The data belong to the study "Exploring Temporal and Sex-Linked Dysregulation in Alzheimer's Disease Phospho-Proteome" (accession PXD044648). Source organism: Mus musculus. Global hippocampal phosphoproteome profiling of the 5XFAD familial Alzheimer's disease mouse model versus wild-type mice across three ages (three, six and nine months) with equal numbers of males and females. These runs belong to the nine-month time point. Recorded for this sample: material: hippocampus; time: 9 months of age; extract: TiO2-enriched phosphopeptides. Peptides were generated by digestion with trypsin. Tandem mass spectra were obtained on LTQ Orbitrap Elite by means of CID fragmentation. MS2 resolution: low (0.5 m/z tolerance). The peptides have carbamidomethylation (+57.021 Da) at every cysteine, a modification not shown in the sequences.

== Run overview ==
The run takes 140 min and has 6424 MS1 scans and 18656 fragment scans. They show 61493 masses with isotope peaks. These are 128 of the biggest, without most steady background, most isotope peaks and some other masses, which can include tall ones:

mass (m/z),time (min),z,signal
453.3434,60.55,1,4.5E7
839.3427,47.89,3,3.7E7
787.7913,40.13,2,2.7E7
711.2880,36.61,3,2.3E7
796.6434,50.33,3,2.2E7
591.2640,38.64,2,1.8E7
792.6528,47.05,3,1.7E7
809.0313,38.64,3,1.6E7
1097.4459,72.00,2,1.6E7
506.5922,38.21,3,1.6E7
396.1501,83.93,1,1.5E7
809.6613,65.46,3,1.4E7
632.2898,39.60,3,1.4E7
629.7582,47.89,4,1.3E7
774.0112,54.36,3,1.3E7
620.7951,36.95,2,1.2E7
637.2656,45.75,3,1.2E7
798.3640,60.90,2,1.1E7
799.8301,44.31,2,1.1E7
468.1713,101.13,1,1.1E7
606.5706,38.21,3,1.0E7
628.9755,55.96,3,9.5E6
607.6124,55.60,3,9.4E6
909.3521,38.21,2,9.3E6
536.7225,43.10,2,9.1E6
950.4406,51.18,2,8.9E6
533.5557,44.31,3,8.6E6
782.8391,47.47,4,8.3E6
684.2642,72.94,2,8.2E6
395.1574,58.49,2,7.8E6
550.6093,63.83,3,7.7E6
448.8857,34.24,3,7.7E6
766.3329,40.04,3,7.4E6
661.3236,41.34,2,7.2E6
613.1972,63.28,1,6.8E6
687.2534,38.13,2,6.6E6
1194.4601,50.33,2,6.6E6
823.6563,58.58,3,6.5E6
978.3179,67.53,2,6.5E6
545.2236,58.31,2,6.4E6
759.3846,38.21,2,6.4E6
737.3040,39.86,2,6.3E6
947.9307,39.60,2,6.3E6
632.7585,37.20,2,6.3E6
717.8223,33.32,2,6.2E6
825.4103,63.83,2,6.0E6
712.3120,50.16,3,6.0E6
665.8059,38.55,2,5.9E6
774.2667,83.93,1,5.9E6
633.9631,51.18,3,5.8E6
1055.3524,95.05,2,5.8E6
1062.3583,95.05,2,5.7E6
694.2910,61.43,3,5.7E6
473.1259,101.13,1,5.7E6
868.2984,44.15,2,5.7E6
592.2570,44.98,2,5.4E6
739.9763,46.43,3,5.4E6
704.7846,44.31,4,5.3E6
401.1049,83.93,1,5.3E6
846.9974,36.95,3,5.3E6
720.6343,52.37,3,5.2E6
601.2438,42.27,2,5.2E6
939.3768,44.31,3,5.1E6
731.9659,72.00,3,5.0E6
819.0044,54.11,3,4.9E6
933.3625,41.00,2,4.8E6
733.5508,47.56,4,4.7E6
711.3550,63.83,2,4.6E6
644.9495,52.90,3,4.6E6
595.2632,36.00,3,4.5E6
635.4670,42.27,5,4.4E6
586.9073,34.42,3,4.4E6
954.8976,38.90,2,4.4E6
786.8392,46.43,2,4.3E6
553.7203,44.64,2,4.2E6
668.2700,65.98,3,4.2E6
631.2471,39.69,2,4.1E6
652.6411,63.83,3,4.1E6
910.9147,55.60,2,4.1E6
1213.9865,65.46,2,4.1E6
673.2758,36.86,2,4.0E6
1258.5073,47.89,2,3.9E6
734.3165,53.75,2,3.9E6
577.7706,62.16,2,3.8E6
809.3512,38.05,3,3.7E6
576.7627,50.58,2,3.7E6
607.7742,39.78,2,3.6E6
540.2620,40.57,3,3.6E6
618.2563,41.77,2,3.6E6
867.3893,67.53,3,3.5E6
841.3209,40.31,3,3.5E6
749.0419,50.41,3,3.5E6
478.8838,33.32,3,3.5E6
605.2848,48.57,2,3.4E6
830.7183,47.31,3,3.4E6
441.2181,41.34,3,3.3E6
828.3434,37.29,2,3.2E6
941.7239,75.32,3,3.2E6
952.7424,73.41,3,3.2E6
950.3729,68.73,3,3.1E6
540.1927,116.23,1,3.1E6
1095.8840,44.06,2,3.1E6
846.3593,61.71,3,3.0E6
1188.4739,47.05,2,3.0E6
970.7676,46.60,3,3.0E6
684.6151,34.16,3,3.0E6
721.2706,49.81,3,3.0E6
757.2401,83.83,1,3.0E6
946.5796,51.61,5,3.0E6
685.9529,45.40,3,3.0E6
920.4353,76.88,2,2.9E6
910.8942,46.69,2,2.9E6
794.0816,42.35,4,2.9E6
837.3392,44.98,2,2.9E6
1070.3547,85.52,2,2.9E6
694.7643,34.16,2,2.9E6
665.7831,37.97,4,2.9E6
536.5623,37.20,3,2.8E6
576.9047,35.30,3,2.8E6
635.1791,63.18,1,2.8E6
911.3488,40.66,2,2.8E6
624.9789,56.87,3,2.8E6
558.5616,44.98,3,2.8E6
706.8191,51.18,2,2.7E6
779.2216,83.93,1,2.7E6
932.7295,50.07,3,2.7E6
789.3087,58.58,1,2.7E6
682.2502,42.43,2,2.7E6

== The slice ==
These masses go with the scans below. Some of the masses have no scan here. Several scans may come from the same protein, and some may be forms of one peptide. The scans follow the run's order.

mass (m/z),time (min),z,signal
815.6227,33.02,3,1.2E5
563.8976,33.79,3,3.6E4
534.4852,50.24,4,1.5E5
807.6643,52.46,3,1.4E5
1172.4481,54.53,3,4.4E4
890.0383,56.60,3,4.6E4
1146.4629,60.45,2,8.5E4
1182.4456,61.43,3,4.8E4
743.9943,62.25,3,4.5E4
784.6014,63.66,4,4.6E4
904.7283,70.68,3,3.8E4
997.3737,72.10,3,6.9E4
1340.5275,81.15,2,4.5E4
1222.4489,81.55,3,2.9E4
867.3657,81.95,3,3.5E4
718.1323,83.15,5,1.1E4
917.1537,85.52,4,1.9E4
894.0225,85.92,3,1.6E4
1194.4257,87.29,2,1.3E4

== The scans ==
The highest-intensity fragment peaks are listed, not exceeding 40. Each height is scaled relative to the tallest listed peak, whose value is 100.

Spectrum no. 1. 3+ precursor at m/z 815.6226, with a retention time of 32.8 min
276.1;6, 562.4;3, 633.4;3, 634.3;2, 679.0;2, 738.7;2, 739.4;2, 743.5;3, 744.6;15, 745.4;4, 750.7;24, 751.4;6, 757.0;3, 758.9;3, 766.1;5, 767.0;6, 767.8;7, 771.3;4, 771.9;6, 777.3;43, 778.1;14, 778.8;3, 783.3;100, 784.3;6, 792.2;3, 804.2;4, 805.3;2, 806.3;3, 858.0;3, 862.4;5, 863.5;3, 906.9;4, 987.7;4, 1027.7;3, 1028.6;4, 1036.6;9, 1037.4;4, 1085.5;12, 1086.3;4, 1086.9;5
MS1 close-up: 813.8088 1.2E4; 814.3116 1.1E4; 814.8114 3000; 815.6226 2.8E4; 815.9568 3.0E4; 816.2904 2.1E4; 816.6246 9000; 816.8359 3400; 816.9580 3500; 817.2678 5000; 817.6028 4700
Candidates:
* DCKEEENKS(+79.97)S(+79.97)SEGGDAGNDTR - 0.40
* DCKEEENKS(+79.97)SS(+79.97)EGGDAGNDTR - 0.30
* DCKEEENKSS(+79.97)S(+79.97)EGGDAGNDTR - 0.25
The peaks do not settle the modification site.
Identified fragments under the best match: 562.4 (y5+), 633.4 (y6+), 862.4 (y9+), 777.3 (y20+++), 792.2 (b12++), 906.9 (b15++), 744.6 (y20-H3PO4+++), 679.0 (b11-H3PO4++), 743.5 (b12-H3PO4++), 771.9 (b13-H3PO4++), 858.0 (b15-H3PO4++), 1086.9 (b20-H3PO4++), 1036.6 (b19-H3PO4++ or y19-H3PO4++), 1085.5 (b19++ or y19++), 783.3 (prec-H3PO4+++), 863.5 (y9+ isotope)

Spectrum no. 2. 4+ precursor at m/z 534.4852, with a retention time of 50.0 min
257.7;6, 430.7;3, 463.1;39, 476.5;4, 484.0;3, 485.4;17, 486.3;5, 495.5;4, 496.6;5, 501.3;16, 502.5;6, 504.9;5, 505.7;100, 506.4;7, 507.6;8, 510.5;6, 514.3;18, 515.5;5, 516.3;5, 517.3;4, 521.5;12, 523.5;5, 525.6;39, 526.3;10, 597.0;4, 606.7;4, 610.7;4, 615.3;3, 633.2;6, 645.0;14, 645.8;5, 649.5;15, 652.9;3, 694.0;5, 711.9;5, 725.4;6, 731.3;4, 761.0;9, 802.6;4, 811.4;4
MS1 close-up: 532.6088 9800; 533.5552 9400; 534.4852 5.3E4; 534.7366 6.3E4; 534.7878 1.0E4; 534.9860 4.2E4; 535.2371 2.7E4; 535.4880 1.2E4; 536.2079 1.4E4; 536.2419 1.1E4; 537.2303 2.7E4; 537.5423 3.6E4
Candidates:
* GNKS(+79.97)PSPPPDGS(+79.97)PAATPEIR - 0.30
* GNKSPS(+79.97)PPPDGS(+79.97)PAATPEIR - 0.30
* GNKS(+79.97)PS(+79.97)PPPDGSPAATPEIR - 0.25
The peaks do not settle the modification site.
Identified fragments under the best match: 514.3 (y4+), 615.3 (y5+), 725.4 (b14++), 761.0 (b15++), 649.5 (y18-H2O+++), 731.3 (b7-NH3+), 711.9 (b15-H3PO4++), 515.5 (y4+ isotope)

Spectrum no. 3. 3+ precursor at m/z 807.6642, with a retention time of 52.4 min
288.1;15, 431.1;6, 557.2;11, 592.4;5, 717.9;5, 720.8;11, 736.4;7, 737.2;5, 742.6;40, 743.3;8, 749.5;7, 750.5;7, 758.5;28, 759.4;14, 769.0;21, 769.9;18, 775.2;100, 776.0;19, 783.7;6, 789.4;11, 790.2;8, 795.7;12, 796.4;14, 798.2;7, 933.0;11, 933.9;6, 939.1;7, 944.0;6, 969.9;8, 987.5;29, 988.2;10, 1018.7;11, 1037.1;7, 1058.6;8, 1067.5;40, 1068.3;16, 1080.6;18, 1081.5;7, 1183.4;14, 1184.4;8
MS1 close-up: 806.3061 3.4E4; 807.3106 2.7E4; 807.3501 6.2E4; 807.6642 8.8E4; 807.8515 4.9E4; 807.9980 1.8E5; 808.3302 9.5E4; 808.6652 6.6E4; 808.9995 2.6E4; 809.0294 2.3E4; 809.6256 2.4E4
Candidates:
* FNSVSSYSDS(+79.97)RKSS(+79.97)GDGPDLR - 0.35
* FNSVSSYSDSRKS(+79.97)S(+79.97)GDGPDLR - 0.25
* FNSVSSYSDS(+79.97)RKS(+79.97)SGDGPDLR - 0.25
* other - 0.15
The peaks do not settle the modification site.
Identified fragments under the best match: 288.1 (y2+), 557.2 (y5+), 717.9 (y12++), 944.0 (y16++), 1037.1 (y18++), 1080.6 (y19++), 720.8 (y19+++), 933.0 (b16++), 1067.5 (b19++), 988.2 (y18-H3PO4++), 431.1 (b4-NH3+), 1018.7 (b19-H3PO4++), 1058.6 (b19-H2O++), 987.5 (y17++ or b9+), 775.2 (prec-H3PO4+++)

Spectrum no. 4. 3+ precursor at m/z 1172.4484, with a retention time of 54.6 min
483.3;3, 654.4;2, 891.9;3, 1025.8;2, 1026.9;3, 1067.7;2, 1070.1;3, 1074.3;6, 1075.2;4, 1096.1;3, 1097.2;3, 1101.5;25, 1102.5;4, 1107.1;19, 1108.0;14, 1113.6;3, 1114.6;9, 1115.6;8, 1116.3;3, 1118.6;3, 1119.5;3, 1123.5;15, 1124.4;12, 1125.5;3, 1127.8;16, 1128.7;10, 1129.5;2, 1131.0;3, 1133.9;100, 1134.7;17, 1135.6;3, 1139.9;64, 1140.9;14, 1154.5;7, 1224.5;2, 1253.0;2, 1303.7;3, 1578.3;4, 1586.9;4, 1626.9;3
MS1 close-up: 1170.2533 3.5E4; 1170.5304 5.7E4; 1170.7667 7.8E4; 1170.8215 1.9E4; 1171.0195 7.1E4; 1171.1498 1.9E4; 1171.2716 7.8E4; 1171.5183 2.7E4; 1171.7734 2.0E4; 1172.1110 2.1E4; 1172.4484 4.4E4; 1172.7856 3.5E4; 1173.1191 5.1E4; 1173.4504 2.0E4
Candidates: not identified

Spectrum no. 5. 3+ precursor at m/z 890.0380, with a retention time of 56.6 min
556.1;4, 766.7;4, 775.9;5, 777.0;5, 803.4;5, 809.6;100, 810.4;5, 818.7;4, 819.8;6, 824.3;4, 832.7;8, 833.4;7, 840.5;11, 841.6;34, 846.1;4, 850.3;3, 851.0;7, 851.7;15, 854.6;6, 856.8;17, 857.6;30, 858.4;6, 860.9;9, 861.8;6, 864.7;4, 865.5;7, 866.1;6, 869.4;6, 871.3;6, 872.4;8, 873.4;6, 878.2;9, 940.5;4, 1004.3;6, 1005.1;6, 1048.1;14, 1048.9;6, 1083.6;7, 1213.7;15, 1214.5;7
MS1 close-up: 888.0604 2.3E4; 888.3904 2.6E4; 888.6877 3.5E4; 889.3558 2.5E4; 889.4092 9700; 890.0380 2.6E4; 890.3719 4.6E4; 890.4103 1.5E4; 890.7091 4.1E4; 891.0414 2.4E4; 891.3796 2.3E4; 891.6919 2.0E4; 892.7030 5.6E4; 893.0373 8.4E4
Candidates:
* ELPYASGAGDASDHSGS(+79.97)PEQQLDEK - 0.55
* ELPYASGAGDASDHS(+79.97)GSPEQQLDEK - 0.15
* ELPYASGAGDAS(+79.97)DHSGSPEQQLDEK - 0.15
The peaks do not settle the modification site.
Identified fragments under the best match: 818.7 (y14++), 854.6 (y15++), 940.5 (y17++), 1048.1 (y20++), 1213.7 (y23++), 809.6 (y23+++), 871.3 (y7-H2O+), 872.4 (y7-NH3+), 832.7 (b17-H2O++), 841.6 (b18-H3PO4++ or b17++), 857.6 (prec-H3PO4+++)

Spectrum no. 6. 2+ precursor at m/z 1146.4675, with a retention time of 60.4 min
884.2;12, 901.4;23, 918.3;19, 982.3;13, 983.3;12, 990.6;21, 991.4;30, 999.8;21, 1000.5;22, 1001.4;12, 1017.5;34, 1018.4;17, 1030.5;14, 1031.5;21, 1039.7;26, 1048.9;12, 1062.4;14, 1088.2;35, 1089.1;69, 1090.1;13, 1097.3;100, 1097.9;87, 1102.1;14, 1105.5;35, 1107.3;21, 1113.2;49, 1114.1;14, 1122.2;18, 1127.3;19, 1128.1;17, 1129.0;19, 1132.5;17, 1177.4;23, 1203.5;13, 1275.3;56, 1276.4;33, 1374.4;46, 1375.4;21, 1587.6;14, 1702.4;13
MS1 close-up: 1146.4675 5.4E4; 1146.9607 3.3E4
Candidates:
* NVVNYDNVVDAGS(+79.97)ETDEEDK - 0.60
* NVVNYDNVVDAGSET(+79.97)DEEDK - 0.40
The peaks do not settle the modification site.
Identified fragments under the best match: 1275.3 (y11+), 1374.4 (y12+), 1587.6 (y14+), 1702.4 (y15+), 918.3 (b8+), 1017.5 (b9+), 1132.5 (b10+), 1203.5 (b11+), 991.4 (y9-H3PO4+), 1062.4 (y10-H3PO4+), 1177.4 (y11-H3PO4+), 901.4 (b8-NH3+), 1000.5 (b9-NH3+), 1089.1 (y9+ or y19++), 1097.3 (prec-H3PO4++), 1001.4 (b9-NH3+ isotope), 1018.4 (b9+ isotope), 1276.4 (y11+ isotope), 1375.4 (y12+ isotope)

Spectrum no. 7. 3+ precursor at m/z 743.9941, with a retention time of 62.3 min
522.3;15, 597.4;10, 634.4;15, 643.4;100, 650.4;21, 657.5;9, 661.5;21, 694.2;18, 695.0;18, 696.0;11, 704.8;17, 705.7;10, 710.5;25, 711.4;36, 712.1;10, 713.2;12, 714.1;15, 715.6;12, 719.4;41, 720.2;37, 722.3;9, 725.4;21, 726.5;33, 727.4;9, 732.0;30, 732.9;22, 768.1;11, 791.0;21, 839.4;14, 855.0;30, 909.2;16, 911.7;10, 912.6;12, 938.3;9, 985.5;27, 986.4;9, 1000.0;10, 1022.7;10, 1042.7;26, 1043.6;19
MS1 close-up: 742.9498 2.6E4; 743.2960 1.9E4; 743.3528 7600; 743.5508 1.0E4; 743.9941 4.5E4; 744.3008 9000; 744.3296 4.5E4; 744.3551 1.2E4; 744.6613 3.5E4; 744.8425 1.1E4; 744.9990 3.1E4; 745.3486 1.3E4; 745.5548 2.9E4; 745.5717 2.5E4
Candidates:
* ADETKDEQFEQCVQNFNK - 0.99
Identified fragments: 522.3 (y4+), 650.4 (y5+), 657.5 (y10++), 1022.7 (y16++), 597.4 (b10++), 661.5 (b11++), 791.0 (b13++), 855.0 (b14++), 985.5 (b16++), 1042.7 (b17++)

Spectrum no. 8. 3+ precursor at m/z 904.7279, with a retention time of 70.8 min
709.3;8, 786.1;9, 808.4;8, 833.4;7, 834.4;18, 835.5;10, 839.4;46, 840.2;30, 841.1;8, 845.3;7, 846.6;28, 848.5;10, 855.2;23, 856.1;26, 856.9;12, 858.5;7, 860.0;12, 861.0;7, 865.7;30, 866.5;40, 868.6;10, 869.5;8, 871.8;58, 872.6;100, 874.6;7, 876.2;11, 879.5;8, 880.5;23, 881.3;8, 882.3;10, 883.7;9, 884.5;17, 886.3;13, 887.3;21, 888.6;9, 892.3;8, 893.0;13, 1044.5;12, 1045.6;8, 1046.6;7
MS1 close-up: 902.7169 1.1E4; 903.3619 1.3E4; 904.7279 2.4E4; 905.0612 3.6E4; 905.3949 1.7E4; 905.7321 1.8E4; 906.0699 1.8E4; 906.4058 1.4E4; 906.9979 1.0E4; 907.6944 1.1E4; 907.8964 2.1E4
Candidates:
* RQS(+79.97)S(+79.97)TADAPEAQHEPGITITEWK - 0.25
* RQSS(+79.97)T(+79.97)ADAPEAQHEPGITITEWK - 0.15
* RQS(+79.97)ST(+79.97)ADAPEAQHEPGITITEWK - 0.15
* other - 0.45
The peaks do not settle the modification site.
Identified fragments under the best match: 1044.5 (y9+), 868.6 (y15++), 808.4 (b7-H3PO4+), 786.1 (b14-H3PO4++), 872.6 (prec-H3PO4+++), 1045.6 (y9+ isotope)

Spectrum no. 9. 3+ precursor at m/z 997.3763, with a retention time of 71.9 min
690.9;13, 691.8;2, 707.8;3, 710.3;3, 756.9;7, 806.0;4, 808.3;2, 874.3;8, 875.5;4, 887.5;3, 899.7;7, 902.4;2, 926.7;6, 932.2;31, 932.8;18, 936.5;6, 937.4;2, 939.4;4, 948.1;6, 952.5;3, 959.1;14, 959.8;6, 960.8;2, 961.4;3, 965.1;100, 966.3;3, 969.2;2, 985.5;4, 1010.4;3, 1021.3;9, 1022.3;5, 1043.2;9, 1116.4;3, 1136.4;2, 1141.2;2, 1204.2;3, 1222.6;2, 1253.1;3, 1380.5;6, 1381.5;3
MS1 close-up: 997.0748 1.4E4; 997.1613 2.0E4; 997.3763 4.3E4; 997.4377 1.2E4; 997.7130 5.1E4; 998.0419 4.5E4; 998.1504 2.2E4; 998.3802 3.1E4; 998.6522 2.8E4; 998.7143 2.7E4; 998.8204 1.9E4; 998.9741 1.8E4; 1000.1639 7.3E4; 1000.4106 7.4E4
Candidates:
* MGQAGS(+79.97)T(+79.97)IS(+79.97)NSHAQPFDFPDDSQNAK - 0.55
* MGQAGS(+79.97)TIS(+79.97)NS(+79.97)HAQPFDFPDDSQNAK - 0.15
* MGQAGS(+79.97)T(+79.97)ISNS(+79.97)HAQPFDFPDDSQNAK - 0.15
* other - 0.15
The peaks do not settle the modification site.
Identified fragments under the best match: 874.3 (y8+), 1021.3 (y9+), 1136.4 (y10+), 1380.5 (y12+), 690.9 (y12++), 959.1 (y17++), 1043.2 (y18++), 985.5 (b17++), 1222.6 (b21++), 1253.1 (y22-H3PO4++), 808.3 (b8-H3PO4+), 756.9 (b14-H3PO4++), 936.5 (b17-H3PO4++), 965.1 (prec-H3PO4+++), 875.5 (y8+ isotope), 1022.3 (y9+ isotope), 1381.5 (y12+ isotope)

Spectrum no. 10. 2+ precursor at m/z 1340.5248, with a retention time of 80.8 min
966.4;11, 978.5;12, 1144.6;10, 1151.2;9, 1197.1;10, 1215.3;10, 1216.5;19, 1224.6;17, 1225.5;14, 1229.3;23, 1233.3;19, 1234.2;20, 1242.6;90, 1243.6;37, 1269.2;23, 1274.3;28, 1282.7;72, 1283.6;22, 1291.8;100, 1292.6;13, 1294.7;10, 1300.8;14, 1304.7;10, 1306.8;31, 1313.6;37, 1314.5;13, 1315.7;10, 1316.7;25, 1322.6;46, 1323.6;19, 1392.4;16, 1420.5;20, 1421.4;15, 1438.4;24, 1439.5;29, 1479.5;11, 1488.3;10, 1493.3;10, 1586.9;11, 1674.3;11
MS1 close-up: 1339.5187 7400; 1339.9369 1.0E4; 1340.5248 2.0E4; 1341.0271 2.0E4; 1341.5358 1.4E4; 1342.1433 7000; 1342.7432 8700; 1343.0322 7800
Candidates:
* EKEPAEGNES(+79.97)SEAPS(+79.97)PVNAMNSFV - 0.30
* EKEPAEGNESS(+79.97)EAPS(+79.97)PVNAMNSFV - 0.25
* other - 0.45
The peaks do not settle the modification site.
Identified fragments under the best match: 978.5 (y9+), 1242.6 (y11+), 1313.6 (y12+), 1151.2 (b10+), 1438.4 (b13+), 1144.6 (y11-H3PO4+), 1224.6 (y11-H2O+), 966.4 (b9-H2O+), 1420.5 (b13-H2O+), 1233.3 (b23-H3PO4++), 1291.8 (prec-H3PO4++), 1225.5 (y11-H2O+ isotope), 1243.6 (y11+ isotope), 1314.5 (y12+ isotope), 1421.4 (b13-H2O+ isotope)

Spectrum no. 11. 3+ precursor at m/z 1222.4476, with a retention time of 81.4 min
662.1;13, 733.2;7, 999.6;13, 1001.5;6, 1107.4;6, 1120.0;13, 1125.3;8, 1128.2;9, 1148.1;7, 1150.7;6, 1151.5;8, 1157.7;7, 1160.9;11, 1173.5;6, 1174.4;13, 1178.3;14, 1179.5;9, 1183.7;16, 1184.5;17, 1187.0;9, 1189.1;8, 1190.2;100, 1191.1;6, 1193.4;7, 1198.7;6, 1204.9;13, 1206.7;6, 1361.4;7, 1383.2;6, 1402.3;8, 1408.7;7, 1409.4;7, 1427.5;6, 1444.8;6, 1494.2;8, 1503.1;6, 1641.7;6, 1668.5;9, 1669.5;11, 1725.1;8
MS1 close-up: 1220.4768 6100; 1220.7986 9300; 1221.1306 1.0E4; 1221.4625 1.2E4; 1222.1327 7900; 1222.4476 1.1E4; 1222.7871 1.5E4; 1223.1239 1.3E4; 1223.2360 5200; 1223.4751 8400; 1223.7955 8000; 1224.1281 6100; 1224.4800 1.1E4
Candidates:
* RDDNVNTSEDEDMFPIEMS(+79.97)S(+79.97)DEDTAPMDGSR - 0.20
* RDDNVNTSEDEDMFPIEMS(+79.97)SDEDT(+79.97)APMDGSR - 0.10
* RDDNVNTSEDEDMFPIEMSS(+79.97)DEDT(+79.97)APMDGSR - 0.10
* RDDNVNTS(+79.97)EDEDMFPIEMSS(+79.97)DEDTAPMDGSR - 0.05
* other - 0.55
The peaks do not settle the modification site.
Identified fragments under the best match: 662.1 (y6+), 733.2 (y7+), 1193.4 (y11+), 999.6 (y17++), 1668.5 (b14+), 1187.0 (y20-H2O++), 1427.5 (y25-H3PO4++), 1128.2 (b10-H2O+), 1190.2 (prec-H3PO4+++), 1669.5 (b14+ isotope)

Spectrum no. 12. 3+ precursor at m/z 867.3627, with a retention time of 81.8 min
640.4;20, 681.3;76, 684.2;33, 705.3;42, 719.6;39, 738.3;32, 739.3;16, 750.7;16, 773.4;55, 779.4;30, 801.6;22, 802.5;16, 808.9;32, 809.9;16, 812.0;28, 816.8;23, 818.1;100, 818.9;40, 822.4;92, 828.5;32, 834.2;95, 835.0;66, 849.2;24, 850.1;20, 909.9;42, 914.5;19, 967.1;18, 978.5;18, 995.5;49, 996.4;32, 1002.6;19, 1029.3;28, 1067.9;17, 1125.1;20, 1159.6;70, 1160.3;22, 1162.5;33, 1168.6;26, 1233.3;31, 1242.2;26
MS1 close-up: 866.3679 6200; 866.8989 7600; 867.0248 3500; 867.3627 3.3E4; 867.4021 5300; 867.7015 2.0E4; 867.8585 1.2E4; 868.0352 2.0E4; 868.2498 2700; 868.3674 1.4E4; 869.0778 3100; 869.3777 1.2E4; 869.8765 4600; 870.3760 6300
Candidates:
* EKEPAEGNES(+79.97)SEAPSPVNAMNSFV - 0.45
* EKEPAEGNESS(+79.97)EAPSPVNAMNSFV - 0.40
* other - 0.15
The peaks do not settle the modification site.
Identified fragments under the best match: 978.5 (y9+), 1162.5 (y11+), 812.0 (b15++), 909.9 (b17++), 967.1 (b18++), 1002.6 (b19++), 1067.9 (b20++), 1125.1 (b21++), 1168.6 (b22++), 1242.2 (b23++), 684.2 (b6+ or b12++), 719.6 (b13++ or b14-H3PO4++)

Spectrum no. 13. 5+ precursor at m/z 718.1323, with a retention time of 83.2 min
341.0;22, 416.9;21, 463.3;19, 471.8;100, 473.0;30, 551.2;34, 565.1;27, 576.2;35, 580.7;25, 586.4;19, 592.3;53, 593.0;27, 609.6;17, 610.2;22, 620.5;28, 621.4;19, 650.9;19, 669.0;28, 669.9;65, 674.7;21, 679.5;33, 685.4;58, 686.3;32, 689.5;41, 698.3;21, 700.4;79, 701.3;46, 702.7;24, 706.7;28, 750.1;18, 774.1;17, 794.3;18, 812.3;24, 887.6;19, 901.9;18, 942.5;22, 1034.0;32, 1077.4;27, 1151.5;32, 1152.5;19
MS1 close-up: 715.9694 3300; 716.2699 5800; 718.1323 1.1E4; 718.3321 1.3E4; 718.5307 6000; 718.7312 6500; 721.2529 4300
Candidates:
* GPSPLVTMTPAVPAVT(+79.97)PVDEESSDGEPDQEAVQR with an M+1 precursor - 0.20
* GPSPLVTMT(+79.97)PAVPAVTPVDEESSDGEPDQEAVQR with an M+1 precursor - 0.10
* GPSPLVTMTPAVPAVTPVDEESS(+79.97)DGEPDQEAVQR with an M+1 precursor - 0.10
* GPSPLVTMTPAVPAVTPVDEES(+79.97)SDGEPDQEAVQR with an M+1 precursor - 0.10
* other - 0.50
The peaks do not settle the modification site.
Identified fragments under the best match: 942.5 (y8+), 471.8 (y8++), 551.2 (b6+), 1151.5 (b12+), 698.3 (prec-H3PO4^5), 1152.5 (b12+ isotope)

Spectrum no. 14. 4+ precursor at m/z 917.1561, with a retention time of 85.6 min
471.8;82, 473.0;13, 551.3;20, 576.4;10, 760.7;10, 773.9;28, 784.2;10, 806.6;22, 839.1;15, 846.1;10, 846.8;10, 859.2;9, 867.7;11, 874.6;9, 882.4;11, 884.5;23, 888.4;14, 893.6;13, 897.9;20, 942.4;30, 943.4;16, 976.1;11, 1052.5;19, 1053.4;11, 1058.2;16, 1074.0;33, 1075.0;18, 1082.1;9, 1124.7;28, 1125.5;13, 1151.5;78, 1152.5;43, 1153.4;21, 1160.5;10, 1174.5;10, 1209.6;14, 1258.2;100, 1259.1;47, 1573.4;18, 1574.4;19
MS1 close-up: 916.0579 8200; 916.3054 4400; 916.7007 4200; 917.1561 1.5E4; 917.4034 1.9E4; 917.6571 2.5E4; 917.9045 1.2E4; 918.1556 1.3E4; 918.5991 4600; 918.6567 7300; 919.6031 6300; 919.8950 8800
Candidates:
* GPSPLVTMTPAVPAVTPVDEES(+79.97)S(+79.97)DGEPDQEAVQR - 0.40
* GPSPLVTMTPAVPAVT(+79.97)PVDEESS(+79.97)DGEPDQEAVQR - 0.25
* GPSPLVTMTPAVPAVT(+79.97)PVDEES(+79.97)SDGEPDQEAVQR - 0.25
The peaks do not settle the modification site.
Identified fragments under the best match: 942.4 (y8+), 471.8 (y8++), 1074.0 (y18++), 1124.7 (y19++), 1209.6 (y21++), 1258.2 (y22++), 551.3 (b6+), 884.5 (b9+), 1052.5 (b11+), 1151.5 (b12+), 576.4 (b12++), 1160.5 (y21-H3PO4++), 943.4 (y8+ isotope), 1152.5 (b12+ isotope)

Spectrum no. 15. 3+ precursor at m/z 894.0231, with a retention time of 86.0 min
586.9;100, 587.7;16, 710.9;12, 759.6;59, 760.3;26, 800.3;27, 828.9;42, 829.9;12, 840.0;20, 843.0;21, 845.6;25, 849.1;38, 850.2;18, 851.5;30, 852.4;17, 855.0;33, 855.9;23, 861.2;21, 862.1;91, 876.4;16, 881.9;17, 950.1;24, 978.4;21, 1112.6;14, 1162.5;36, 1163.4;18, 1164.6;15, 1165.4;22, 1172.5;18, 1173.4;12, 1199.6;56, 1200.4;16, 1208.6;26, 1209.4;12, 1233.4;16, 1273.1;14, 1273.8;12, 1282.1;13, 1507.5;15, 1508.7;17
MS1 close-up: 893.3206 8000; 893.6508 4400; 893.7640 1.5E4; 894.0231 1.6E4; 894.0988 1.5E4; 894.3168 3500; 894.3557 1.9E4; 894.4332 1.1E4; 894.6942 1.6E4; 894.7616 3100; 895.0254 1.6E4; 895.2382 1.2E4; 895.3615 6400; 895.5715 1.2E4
Candidates:
* EKEPAEGNES(+79.97)S(+79.97)EAPSPVNAMNSFV - 0.80
* other - 0.20
Identified fragments: 978.4 (y9+), 1162.5 (y11+), 950.1 (b17++), 1208.6 (b22++), 1282.1 (b23++), 710.9 (b13-H3PO4++), 843.0 (b15-H2O++), 851.5 (b16-H3PO4++), 1199.6 (b22-H2O++), 1273.1 (b23-H2O++), 759.6 (b13++ or b14-H3PO4++), 1233.4 (y12+ or b23-H3PO4++), 1163.4 (y11+ isotope)

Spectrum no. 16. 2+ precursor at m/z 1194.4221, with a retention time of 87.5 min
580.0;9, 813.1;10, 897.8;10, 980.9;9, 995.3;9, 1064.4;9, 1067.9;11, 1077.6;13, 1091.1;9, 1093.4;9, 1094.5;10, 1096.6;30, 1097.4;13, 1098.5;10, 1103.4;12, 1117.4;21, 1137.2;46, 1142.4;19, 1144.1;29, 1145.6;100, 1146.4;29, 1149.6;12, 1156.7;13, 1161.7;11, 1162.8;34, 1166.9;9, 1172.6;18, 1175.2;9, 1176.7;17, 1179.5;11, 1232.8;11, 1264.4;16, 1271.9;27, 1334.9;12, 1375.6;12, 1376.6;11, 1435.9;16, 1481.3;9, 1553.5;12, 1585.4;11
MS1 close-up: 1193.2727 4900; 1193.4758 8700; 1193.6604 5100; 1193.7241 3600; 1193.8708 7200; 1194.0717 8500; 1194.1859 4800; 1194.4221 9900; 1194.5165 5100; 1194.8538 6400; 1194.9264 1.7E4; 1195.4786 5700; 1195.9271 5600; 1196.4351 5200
Candidates:
* FVEWLQNAEEES(+79.97)ES(+79.97)EGEES - 0.35
* FVEWLQNAEEES(+79.97)ESEGEES(+79.97) - 0.10
* FVEWLQNAEEESES(+79.97)EGEES(+79.97) - 0.10
* other - 0.45
The peaks do not settle the modification site.
Identified fragments under the best match: 1142.4 (y9+), 1585.4 (y13+), 1117.4 (b9+), 1375.6 (b11+), 995.3 (y8-H2O+), 1145.6 (prec-H3PO4++), 1376.6 (b11+ isotope)

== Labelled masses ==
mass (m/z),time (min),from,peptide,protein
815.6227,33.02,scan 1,DCKEEENKS(+79.97)S(+79.97)SEGGDAGNDTR (site uncertain),Hdgfl3
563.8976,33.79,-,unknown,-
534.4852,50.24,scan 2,GNKS(+79.97)PSPPPDGS(+79.97)PAATPEIR (site uncertain),Bin1
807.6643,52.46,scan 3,FNSVSSYSDS(+79.97)RKSS(+79.97)GDGPDLR (site uncertain),Nos1
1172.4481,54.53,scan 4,unknown,-
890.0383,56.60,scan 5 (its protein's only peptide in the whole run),ELPYASGAGDASDHSGS(+79.97)PEQQLDEK (site uncertain),Jakmip3 (rests on one peptide)
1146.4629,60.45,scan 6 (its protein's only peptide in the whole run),NVVNYDNVVDAGS(+79.97)ETDEEDK (site uncertain),Zeb2 (rests on one peptide)
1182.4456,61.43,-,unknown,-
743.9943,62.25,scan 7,ADETKDEQFEQCVQNFNK,Bin1
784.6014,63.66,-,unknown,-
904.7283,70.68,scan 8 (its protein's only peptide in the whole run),RQS(+79.97)S(+79.97)TADAPEAQHEPGITITEWK (only a guess),"Phkb, if the peptide is right (rests on one peptide)"
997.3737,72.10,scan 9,MGQAGS(+79.97)T(+79.97)IS(+79.97)NSHAQPFDFPDDSQNAK (uncertain),"Gja1, if the peptide is right"
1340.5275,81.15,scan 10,EKEPAEGNES(+79.97)SEAPS(+79.97)PVNAMNSFV (only a guess),"Nrcam, if the peptide is right"
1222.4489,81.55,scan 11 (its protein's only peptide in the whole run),RDDNVNTSEDEDMFPIEMS(+79.97)S(+79.97)DEDTAPMDGSR (only a guess),"Lpin1, if the peptide is right (rests on one peptide)"
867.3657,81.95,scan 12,EKEPAEGNES(+79.97)SEAPSPVNAMNSFV (site uncertain),Nrcam
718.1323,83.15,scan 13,GPSPLVTMTPAVPAVT(+79.97)PVDEESSDGEPDQEAVQR with an M+1 precursor (only a guess),"Sik3, if the peptide is right"
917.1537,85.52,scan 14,GPSPLVTMTPAVPAVTPVDEES(+79.97)S(+79.97)DGEPDQEAVQR (site uncertain),Sik3
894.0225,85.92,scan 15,EKEPAEGNES(+79.97)S(+79.97)EAPSPVNAMNSFV (uncertain),"Nrcam, if the peptide is right"
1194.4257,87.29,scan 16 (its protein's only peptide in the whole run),FVEWLQNAEEES(+79.97)ES(+79.97)EGEES (only a guess),"Bzw2, if the peptide is right (rests on one peptide)"

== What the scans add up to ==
- Scans 2 and 7: 2 peptides of Myc box-dependent-interacting protein 1 (Bin1, O08539). These scans cover residues 36-53 and 293-312 of its 588 residues.